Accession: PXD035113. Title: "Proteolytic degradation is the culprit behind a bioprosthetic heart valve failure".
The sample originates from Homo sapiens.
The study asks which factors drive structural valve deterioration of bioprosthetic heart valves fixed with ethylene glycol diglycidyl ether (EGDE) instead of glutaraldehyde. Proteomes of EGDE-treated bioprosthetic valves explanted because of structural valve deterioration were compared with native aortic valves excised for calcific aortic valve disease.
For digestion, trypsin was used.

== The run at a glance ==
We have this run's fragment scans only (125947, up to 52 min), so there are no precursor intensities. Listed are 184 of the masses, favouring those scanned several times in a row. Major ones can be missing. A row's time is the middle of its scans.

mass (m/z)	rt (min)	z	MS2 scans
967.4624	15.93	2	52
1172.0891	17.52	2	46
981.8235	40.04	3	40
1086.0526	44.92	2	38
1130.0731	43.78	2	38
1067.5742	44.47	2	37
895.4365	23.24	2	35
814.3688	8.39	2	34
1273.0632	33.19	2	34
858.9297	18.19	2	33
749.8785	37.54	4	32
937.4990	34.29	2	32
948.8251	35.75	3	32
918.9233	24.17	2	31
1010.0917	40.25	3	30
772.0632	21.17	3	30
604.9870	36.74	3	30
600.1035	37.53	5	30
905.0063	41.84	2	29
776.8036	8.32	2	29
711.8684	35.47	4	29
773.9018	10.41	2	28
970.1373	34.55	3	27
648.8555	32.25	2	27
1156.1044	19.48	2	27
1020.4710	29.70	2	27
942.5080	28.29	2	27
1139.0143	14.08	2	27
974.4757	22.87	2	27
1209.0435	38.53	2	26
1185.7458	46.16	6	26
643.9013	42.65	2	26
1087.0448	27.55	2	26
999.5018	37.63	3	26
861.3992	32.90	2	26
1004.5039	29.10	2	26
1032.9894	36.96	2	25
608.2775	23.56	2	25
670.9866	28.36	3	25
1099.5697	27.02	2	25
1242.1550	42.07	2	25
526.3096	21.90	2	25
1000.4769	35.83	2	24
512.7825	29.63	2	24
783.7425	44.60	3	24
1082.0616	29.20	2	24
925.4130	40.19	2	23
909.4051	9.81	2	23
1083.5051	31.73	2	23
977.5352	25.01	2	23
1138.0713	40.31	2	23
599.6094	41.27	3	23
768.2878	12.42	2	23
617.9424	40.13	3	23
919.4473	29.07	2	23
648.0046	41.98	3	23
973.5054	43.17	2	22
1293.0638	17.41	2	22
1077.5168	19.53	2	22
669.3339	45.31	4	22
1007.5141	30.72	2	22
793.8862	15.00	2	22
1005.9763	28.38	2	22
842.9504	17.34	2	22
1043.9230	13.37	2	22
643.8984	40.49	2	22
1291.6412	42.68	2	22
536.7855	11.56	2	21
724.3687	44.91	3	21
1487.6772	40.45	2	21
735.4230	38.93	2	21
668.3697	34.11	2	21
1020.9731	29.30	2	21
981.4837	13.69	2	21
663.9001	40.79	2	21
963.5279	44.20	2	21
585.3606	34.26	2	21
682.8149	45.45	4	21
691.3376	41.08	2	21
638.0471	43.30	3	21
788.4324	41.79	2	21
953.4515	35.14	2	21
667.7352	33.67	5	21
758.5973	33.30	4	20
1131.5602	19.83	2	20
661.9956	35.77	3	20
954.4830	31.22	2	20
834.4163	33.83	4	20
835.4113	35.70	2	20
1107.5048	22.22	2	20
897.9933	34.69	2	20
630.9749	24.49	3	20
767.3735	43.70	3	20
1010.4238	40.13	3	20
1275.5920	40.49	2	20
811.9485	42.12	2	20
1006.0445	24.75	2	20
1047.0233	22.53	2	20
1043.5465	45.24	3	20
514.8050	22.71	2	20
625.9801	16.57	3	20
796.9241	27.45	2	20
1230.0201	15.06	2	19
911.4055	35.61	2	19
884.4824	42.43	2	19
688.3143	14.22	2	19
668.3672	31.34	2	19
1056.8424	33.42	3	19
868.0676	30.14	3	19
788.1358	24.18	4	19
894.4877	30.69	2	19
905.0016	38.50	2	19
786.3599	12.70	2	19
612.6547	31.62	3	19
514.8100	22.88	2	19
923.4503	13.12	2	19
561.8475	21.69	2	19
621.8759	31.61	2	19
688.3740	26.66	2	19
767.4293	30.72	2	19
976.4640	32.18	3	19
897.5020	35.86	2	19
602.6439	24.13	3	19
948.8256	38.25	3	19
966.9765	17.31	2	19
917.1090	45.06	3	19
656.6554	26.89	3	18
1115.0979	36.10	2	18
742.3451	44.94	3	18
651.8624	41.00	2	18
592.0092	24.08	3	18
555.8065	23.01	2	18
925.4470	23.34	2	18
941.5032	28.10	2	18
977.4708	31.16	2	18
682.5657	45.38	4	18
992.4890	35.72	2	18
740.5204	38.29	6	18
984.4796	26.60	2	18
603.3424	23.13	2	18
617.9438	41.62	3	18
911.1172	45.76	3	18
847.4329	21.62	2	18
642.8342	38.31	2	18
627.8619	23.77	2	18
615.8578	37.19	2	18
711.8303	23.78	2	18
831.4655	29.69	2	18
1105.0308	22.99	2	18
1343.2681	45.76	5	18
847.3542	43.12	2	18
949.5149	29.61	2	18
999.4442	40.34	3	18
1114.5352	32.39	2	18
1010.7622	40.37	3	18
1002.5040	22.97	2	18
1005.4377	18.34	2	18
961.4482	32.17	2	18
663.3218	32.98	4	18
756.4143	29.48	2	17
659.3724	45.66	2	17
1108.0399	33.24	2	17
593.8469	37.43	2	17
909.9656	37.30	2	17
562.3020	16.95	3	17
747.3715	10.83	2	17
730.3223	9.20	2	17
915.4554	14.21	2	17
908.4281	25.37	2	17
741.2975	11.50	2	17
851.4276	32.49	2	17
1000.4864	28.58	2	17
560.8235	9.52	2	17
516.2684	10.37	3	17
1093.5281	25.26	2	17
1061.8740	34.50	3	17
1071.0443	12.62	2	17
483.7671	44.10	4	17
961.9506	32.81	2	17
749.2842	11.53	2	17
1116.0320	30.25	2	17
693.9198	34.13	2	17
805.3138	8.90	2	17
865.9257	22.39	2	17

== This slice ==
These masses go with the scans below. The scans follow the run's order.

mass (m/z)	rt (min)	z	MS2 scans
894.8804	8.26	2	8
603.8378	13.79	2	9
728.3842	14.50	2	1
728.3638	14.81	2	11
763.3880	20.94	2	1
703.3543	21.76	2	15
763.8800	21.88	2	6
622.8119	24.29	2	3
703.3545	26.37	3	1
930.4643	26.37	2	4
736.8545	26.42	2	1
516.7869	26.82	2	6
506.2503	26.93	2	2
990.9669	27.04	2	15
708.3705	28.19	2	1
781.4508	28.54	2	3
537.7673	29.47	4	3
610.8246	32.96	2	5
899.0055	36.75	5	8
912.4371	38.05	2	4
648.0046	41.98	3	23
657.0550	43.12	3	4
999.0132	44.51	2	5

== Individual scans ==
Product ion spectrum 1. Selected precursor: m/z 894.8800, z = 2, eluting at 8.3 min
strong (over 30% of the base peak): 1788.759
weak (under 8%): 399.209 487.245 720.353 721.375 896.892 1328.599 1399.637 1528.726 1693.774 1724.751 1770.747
Suggested sequence: TC(cam)QAWSSM(ox)TPHSHSR
Conf.: highly likely
Interpreted peaks: 399.21: y3, 720.35: y6, 1328.60: y11, 1399.64: y12, 1788.76: p

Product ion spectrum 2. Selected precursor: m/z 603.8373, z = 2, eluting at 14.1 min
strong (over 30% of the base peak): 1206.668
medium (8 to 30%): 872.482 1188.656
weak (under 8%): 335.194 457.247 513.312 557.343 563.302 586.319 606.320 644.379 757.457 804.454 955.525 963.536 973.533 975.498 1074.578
Suggested sequence: no peptide assigned

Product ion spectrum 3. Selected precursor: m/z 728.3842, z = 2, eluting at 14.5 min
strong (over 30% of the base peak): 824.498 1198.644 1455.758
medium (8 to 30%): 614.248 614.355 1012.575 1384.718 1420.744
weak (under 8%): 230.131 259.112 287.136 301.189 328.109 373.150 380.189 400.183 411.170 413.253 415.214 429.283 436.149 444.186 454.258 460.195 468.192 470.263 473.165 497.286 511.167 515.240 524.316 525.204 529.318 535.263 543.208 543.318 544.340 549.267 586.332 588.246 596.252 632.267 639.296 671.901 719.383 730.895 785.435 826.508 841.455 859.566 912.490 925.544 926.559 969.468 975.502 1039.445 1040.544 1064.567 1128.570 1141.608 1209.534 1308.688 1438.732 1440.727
Suggested sequence: AWGESTPLANKPGK
Conf.: almost certain
Interpreted peaks: 230.13: a2, 301.19: y3, 373.15: WGE internal, 429.28: y4, 444.19: b4, 524.32: PLANK internal, 543.32: y5, 614.25: b6-H2O, 614.36: y6, 632.27: b6, 719.38: p-H2O(2+), 824.50: y8, 925.54: y9, 1012.58: y10, 1141.61: y11, 1198.64: y12, 1384.72: y13, 1455.76: p

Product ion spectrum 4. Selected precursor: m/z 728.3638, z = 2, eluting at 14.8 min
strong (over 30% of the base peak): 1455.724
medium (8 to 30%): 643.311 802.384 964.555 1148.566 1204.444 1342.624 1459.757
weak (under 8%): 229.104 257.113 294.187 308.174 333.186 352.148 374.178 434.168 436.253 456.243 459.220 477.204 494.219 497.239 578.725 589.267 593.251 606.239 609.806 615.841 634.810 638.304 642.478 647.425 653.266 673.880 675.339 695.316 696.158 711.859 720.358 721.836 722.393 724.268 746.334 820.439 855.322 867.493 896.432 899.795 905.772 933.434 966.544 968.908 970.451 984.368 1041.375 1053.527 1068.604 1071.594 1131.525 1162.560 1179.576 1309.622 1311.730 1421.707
Suggested sequence: LGHPDTLNQGEFK
Conf.: highly likely
Interpreted peaks: 294.19: y2, 308.17: b3, 634.81: y11-NH3(2+), 643.31: y11(2+), 1131.53: y10-NH3, 1148.57: y10, 1162.56: b11, 1309.62: b12, 1342.62: y12, 1455.72: p

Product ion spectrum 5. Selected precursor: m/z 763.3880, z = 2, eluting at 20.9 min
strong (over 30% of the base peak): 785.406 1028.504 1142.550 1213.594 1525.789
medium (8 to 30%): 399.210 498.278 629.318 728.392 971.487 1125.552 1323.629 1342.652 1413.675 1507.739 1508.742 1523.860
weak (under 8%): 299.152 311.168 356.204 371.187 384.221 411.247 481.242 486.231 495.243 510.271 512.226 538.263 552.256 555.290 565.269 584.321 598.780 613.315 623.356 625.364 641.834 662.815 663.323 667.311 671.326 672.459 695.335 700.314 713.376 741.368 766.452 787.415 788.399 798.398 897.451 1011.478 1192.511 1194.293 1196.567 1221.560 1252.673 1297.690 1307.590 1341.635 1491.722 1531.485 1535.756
Suggested sequence: LAQANGWGVMVSHR
Conf.: almost certain
Interpreted peaks: 384.22: b4, 399.21: y3, 481.24: b5-NH3, 498.28: y4, 538.26: b6-NH3, 555.29: b6, 598.78: y11-NH3(2+), 629.32: y5, 662.82: y12-NH3(2+), 671.33: y12(2+), 713.38: a7, 728.39: y6, 741.37: b7, 785.41: y7, 798.40: b8, 897.45: b9, 971.49: y8, 1011.48: b10-NH3, 1028.50: b10, 1142.55: y10, 1196.57: b12-H2O, 1213.59: y11, 1323.63: y12-H2O, 1341.64: y12

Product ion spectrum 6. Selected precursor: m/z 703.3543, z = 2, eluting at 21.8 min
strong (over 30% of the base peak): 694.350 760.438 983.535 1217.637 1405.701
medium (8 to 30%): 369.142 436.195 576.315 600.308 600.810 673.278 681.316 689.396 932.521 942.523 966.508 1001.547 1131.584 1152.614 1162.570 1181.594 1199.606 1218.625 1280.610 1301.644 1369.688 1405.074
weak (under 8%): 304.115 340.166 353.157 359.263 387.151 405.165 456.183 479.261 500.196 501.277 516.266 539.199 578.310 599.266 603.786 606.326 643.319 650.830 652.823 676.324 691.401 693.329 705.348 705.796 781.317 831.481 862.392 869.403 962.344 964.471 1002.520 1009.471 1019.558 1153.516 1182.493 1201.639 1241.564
Suggested sequence: STSES(-h2o)TAALGC(cam)LVK
Conf.: less likely
Competing matches: STS(-h2o)ESTAALGC(cam)LVK (less likely); STSE(-h2o)STAALGC(cam)LVK (less likely)
The fragments leave the site open.
Interpreted peaks (first sequence): 359.26: y3, 387.15: b4-H2O, 405.17: b4, 501.28: y10(2+), 576.32: y5, 600.31: y12-H2O(2+), 600.81: y12-NH3(2+), 650.83: y13-H2O(2+), 689.40: y6, 694.35: p-H2O(2+), 760.44: y7, 831.48: y8, 869.40: b10-H2O, 932.52: y9, 983.54: y10-H2O, 1001.55: y10, 1199.61: y12-H2O, 1217.64: y12, 1241.56: b13-H2O, 1301.64: y13-NH3, 1405.70: p

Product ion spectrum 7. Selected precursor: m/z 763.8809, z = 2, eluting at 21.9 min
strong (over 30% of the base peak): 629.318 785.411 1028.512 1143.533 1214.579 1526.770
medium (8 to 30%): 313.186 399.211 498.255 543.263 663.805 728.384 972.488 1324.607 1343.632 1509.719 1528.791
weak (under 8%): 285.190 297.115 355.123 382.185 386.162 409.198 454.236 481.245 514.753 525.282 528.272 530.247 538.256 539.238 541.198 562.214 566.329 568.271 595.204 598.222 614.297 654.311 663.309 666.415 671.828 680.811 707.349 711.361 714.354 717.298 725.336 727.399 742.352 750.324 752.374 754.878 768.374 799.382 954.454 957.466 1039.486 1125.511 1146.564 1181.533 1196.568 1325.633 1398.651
Compared with scan 5, the neutral mass is about 0.99 Da heavier. Recurring here: that scan's y3, y5, y6 and y7. Moved by the same mass, divided by the ion's charge: that scan's b7 to 742.35, b8 to 799.38, y10 to 1143.53, y11 to 1214.58, y12(2+) to 671.83.
Suggested sequence: LAQAN(deam)GWGVMVSHR
Conf.: almost certain
Interpreted peaks: 285.19: a3, 313.19: b3, 382.19: y3-NH3, 399.21: y3, 481.25: b5-H2O, 514.75: y9(2+), 538.26: b6-H2O, 539.24: b6-NH3, 629.32: y5, 663.31: y12-NH3(2+), 671.83: y12(2+), 707.35: y13(2+), 711.36: y6-NH3, 714.35: a7, 725.34: b7-NH3, 728.38: y6, 742.35: b7, 754.88: p-H2O(2+), 768.37: y7-NH3, 785.41: y7, 799.38: b8, 954.45: y8-NH3, 1028.51: y9, 1125.51: y10-H2O, 1143.53: y10, 1196.57: y11-H2O, 1214.58: y11, 1324.61: y12-H2O

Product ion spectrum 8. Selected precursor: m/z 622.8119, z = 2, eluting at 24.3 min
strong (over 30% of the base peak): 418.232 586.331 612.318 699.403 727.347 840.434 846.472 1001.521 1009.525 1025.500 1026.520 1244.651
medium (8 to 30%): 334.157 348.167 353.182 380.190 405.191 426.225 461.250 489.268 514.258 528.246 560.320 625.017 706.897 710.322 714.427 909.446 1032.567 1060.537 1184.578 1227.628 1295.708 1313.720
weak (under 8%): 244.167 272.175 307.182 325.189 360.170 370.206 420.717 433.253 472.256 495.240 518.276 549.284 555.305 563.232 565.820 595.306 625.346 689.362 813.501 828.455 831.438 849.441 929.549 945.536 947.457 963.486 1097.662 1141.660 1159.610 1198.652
Suggested sequence: AFWLDVSHNR
Conf.: almost certain
Interpreted peaks: 405.19: b3, 420.72: y7(2+), 426.23: y3, 495.24: y4-H2O, 518.28: b4, 595.31: y5-NH3, 612.32: y5, 710.32: y6-NH3, 727.35: y6, 840.43: y7, 1026.52: y8

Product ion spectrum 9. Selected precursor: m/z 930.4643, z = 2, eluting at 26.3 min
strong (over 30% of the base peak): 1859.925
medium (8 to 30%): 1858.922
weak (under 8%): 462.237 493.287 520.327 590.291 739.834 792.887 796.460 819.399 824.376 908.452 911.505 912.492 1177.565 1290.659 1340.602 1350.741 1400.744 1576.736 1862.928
Suggested sequence: VIAVHYLDETEQWEK
Conf.: highly likely
Interpreted peaks: 462.24: y3, 520.33: b5, 590.29: y4, 792.89: b13(2+), 796.46: b7, 824.38: y13(2+), 911.51: b8, 1340.60: y10, 1576.74: y12, 1859.93: p

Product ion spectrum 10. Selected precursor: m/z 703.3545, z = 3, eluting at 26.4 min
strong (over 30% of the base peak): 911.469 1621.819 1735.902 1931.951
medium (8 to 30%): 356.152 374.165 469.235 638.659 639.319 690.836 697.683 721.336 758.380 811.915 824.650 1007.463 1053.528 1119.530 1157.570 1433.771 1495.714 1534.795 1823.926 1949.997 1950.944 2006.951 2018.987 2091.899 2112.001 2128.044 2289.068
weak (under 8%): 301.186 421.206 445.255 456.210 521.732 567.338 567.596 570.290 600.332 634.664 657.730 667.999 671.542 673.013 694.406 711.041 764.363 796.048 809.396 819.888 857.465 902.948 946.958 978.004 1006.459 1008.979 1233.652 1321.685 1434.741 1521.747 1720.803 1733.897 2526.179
Suggested sequence: none found

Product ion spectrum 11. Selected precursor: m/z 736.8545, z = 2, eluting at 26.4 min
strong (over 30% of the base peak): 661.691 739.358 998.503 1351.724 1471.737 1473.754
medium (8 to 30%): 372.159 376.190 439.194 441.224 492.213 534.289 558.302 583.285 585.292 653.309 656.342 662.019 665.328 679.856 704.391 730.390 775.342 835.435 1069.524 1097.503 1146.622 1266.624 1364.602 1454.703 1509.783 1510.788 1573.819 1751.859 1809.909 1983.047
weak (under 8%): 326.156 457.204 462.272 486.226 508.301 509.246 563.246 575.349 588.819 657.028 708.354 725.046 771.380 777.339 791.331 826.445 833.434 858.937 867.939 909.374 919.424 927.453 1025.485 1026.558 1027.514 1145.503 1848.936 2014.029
Suggested sequence: STNTAYMELSSLR
Conf.: highly likely
Interpreted peaks: 457.20: b5-H2O, 462.27: y4, 575.35: y5, 704.39: y6, 835.44: y7, 998.50: y8, 1069.52: y9, 1266.62: y11-H2O

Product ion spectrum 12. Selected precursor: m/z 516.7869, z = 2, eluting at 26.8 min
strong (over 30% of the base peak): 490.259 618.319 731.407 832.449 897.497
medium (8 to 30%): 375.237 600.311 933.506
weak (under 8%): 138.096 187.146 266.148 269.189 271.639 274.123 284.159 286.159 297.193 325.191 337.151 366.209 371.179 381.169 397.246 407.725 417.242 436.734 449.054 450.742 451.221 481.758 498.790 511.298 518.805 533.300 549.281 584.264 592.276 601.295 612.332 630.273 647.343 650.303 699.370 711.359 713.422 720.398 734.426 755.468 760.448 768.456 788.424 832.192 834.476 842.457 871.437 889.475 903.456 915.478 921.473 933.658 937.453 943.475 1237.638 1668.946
Suggested sequence: VTTLQDSIR
Conf.: almost certain
Interpreted peaks: 284.16: b3-H2O, 366.21: y6(2+), 375.24: y3, 397.25: b4-H2O, 407.73: y7-H2O(2+), 490.26: y4, 600.31: y5-H2O, 601.30: y5-NH3, 618.32: y5, 731.41: y6, 832.45: y7, 915.48: y8-H2O, 933.51: y8

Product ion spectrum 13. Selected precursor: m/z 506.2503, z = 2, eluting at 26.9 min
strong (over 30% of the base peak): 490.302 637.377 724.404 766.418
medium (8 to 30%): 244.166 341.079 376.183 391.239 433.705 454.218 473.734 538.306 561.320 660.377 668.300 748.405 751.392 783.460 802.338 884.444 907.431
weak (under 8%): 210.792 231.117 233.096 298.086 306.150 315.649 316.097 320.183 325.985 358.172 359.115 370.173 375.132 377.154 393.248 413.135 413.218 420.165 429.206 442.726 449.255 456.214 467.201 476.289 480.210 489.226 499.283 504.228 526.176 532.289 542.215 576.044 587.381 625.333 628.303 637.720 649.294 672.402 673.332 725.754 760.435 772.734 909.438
Suggested sequence: NMEVFFPK
Conf.: almost certain
Interpreted peaks: 244.17: y2, 375.13: b3, 391.24: y3, 538.31: y4, 637.38: y5, 748.41: y6-H2O, 766.42: y6

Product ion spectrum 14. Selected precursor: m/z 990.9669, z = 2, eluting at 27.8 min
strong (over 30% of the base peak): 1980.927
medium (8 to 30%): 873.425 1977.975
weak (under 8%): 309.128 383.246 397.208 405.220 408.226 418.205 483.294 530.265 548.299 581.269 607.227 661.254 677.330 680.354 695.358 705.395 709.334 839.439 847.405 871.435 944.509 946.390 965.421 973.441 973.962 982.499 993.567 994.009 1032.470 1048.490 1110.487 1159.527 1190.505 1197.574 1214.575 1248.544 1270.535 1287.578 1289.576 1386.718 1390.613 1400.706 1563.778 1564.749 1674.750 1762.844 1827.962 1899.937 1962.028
Suggested sequence: AFAQYLQQC(cam)PFEDHVK
Conf.: highly likely
Interpreted peaks: 383.25: y3, 418.21: b4, 581.27: b5, 677.33: b6-NH3, 871.44: y7, 1110.49: b9, 1159.53: y9, 1270.54: y10-NH3, 1287.58: y10, 1674.75: y13-NH3, 1762.84: y14, 1980.93: p

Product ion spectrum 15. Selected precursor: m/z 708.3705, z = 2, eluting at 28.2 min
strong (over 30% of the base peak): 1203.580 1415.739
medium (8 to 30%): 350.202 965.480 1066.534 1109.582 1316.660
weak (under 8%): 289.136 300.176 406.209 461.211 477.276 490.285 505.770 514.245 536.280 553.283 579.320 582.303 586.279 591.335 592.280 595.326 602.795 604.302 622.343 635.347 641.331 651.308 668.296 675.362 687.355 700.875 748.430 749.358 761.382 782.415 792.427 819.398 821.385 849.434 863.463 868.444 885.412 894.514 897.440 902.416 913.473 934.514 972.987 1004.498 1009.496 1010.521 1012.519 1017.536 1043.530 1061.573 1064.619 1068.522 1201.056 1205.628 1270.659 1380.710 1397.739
Suggested sequence: VLHGDLIDFVC(cam)K
Conf.: almost certain
Interpreted peaks: 406.21: y3, 505.77: b9(2+), 553.28: y4, 635.35: b6, 668.30: y5, 748.43: b7, 863.46: b8, 1009.50: y8, 1010.52: b9, 1066.53: y9, 1109.58: b10, 1203.58: y10, 1316.66: y11

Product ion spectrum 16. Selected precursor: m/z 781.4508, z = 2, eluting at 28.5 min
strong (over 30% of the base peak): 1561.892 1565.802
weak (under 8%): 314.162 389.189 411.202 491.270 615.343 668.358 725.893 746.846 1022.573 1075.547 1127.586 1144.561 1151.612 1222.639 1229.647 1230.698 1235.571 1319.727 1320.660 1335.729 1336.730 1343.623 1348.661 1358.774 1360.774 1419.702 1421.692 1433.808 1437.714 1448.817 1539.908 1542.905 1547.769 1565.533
Suggested sequence: unknown

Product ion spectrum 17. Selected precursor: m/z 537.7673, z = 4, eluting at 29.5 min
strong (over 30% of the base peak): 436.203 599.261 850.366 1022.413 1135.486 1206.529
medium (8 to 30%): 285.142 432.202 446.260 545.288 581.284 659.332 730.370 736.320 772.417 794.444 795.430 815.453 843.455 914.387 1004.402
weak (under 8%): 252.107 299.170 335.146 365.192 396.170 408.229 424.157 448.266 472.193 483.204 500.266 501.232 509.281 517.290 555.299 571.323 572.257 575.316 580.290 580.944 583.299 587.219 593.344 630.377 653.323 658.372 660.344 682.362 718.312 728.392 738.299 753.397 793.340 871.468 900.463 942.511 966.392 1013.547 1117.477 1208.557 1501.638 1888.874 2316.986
Suggested sequence: IFFHLNAVALGDGGHYTC(cam)R
Conf.: almost certain
Interpreted peaks: 252.11: GGH internal, 299.17: LNA internal, 335.15: y2, 365.19: HLN internal, 408.23: b3, 432.20: FFH internal, 436.20: y3, 483.20: y8(2+), 517.29: a4, 545.29: b4, 580.94: y16(3+), 599.26: y4, 630.38: a5, 658.37: b5, 718.31: y5-H2O, 736.32: y5, 772.42: b6, 793.34: y6, 815.45: a7, 843.46: b7, 850.37: y7, 942.51: b8, 1004.40: y9-H2O, 1013.55: b9, 1022.41: y9, 1117.48: y10-H2O, 1135.49: y10, 1206.53: y11

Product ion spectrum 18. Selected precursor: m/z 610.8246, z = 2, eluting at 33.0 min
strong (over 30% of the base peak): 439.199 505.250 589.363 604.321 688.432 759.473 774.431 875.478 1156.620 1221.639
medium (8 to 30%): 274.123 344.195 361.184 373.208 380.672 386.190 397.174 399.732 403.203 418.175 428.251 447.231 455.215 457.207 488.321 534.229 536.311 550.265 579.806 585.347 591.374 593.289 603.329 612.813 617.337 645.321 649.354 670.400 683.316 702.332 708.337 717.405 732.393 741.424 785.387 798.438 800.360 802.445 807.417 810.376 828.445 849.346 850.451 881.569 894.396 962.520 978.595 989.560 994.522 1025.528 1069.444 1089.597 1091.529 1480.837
Suggested sequence: MTLTGIVSWGR
Conf.: almost certain
Interpreted peaks: 373.21: TLTG internal, 447.23: b4, 505.25: y4, 536.31: y10-H2O(2+), 604.32: y5, 617.34: b6, 717.41: y6, 774.43: y7, 875.48: y8, 1089.60: y10

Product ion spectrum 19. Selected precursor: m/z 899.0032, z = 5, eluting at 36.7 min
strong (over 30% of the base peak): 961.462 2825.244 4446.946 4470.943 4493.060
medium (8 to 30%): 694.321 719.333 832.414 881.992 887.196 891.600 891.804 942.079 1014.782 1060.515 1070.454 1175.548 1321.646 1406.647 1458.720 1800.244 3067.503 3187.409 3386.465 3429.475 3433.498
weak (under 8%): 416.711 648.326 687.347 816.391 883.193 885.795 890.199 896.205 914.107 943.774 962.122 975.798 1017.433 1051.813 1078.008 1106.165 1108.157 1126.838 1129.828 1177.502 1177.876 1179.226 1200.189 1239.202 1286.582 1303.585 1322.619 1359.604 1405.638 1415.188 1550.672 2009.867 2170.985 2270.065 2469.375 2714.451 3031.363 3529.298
Suggested sequence: KPGYIHSGATTSTMRGDM(ox)VTEDADPYVQPEDENYENDSVR
Conf.: less likely
Competing matches: KAFVHWYTSEGMDIN(deam)EFGEAENNIHDLVSEYQQFQDAK (less likely); KAFVHWYTSEGMDINEFGEAENN(deam)IHDLVSEYQQFQDAK (less likely); KAFVHWYTSEGMDINEFGEAEN(deam)NIHDLVSEYQQFQDAK (less likely)
Interpreted peaks (first sequence): 719.33: y6, 1070.45: y18(2+)

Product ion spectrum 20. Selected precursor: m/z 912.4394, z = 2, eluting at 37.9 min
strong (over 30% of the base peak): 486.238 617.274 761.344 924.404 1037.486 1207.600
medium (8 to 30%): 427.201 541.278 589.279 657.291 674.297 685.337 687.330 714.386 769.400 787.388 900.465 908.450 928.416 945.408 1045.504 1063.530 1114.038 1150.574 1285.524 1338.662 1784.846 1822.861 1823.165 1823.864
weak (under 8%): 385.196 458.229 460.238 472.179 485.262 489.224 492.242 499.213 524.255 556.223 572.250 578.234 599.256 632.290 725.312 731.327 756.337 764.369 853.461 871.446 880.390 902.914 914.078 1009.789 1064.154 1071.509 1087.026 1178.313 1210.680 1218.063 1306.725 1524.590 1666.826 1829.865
Suggested sequence: unassigned

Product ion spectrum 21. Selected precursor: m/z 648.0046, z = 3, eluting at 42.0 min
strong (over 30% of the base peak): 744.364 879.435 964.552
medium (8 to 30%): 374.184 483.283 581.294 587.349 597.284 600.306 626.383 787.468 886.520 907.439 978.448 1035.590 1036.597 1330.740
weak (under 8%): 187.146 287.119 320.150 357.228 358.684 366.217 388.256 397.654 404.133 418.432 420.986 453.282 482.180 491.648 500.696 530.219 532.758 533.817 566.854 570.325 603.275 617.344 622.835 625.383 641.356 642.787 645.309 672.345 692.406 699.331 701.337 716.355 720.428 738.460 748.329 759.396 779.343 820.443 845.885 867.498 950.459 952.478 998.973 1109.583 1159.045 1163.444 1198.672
Suggested sequence: not identified

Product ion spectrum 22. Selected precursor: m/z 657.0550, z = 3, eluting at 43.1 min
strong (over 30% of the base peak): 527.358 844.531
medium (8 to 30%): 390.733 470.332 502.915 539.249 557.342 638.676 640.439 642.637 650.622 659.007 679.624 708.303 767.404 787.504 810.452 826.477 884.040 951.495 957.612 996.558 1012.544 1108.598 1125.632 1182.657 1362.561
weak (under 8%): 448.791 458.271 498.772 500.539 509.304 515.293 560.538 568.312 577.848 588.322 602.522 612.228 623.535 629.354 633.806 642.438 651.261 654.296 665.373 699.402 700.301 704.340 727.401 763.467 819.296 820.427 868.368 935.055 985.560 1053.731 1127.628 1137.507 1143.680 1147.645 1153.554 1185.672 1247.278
Suggested sequence: TTIEK(cam)PVWLGFLGPIIK
Conf.: about even
Competing matches: TTIE(cam)KPVWLGFLGPIIK (less likely)
The fragments leave the site open.
Interpreted peaks (first sequence): 470.33: y4, 527.36: y5, 640.44: y6, 665.37: b11(2+), 699.40: a6, 727.40: b6, 787.50: y7, 826.48: b7, 844.53: y8, 884.04: y15(2+), 957.61: y9, 1012.54: b8, 1108.60: b9-NH3, 1125.63: b9, 1143.68: y10, 1182.66: b10

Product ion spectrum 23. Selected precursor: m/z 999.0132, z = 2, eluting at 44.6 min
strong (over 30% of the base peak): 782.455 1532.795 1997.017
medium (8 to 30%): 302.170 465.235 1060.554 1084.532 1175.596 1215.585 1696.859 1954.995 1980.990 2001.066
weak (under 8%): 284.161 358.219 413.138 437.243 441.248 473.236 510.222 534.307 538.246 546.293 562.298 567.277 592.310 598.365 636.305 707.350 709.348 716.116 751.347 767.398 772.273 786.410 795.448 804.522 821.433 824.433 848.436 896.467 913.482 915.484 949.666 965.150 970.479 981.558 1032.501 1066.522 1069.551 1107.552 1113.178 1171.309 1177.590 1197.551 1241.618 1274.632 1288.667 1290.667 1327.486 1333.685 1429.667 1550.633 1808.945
Suggested sequence: TSIYPFLDFMPSPQVVR
Conf.: almost certain
Interpreted peaks: 284.16: b3-H2O, 302.17: b3, 437.24: a4, 465.24: b4, 562.30: b5, 598.37: y5, 709.35: b6, 751.35: PFLDFM internal, 782.46: y7, 848.44: y14(2+), 896.47: y8-NH3, 913.48: y8, 1060.55: y9, 1066.52: b9-H2O, 1084.53: b9, 1175.60: y10, 1197.55: b10-H2O, 1215.59: b10, 1288.67: y11, 1532.80: y13, 1808.95: y15, 1997.02: p

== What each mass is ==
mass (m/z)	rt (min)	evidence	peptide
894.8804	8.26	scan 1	TC(cam)QAWSSM(ox)TPHSHSR
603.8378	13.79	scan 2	unlabelled
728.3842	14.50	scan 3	AWGESTPLANKPGK
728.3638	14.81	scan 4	LGHPDTLNQGEFK
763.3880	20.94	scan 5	LAQANGWGVMVSHR
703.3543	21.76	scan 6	STSES(-h2o)TAALGC(cam)LVK (only a guess)
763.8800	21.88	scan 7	LAQAN(deam)GWGVMVSHR
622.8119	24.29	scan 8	AFWLDVSHNR
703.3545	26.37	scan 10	unlabelled
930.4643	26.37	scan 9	VIAVHYLDETEQWEK
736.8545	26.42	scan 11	STNTAYMELSSLR
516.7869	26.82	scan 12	VTTLQDSIR
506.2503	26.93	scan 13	NMEVFFPK
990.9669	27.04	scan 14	AFAQYLQQC(cam)PFEDHVK
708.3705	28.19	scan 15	VLHGDLIDFVC(cam)K
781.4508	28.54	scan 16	unlabelled
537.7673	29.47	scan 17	IFFHLNAVALGDGGHYTC(cam)R
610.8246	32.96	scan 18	MTLTGIVSWGR
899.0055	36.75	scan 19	KPGYIHSGATTSTMRGDM(ox)VTEDADPYVQPEDENYENDSVR (only a guess)
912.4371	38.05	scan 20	unlabelled
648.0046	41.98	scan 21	unlabelled
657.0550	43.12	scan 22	TTIEK(cam)PVWLGFLGPIIK (only a guess)
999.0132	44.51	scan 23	TSIYPFLDFMPSPQVVR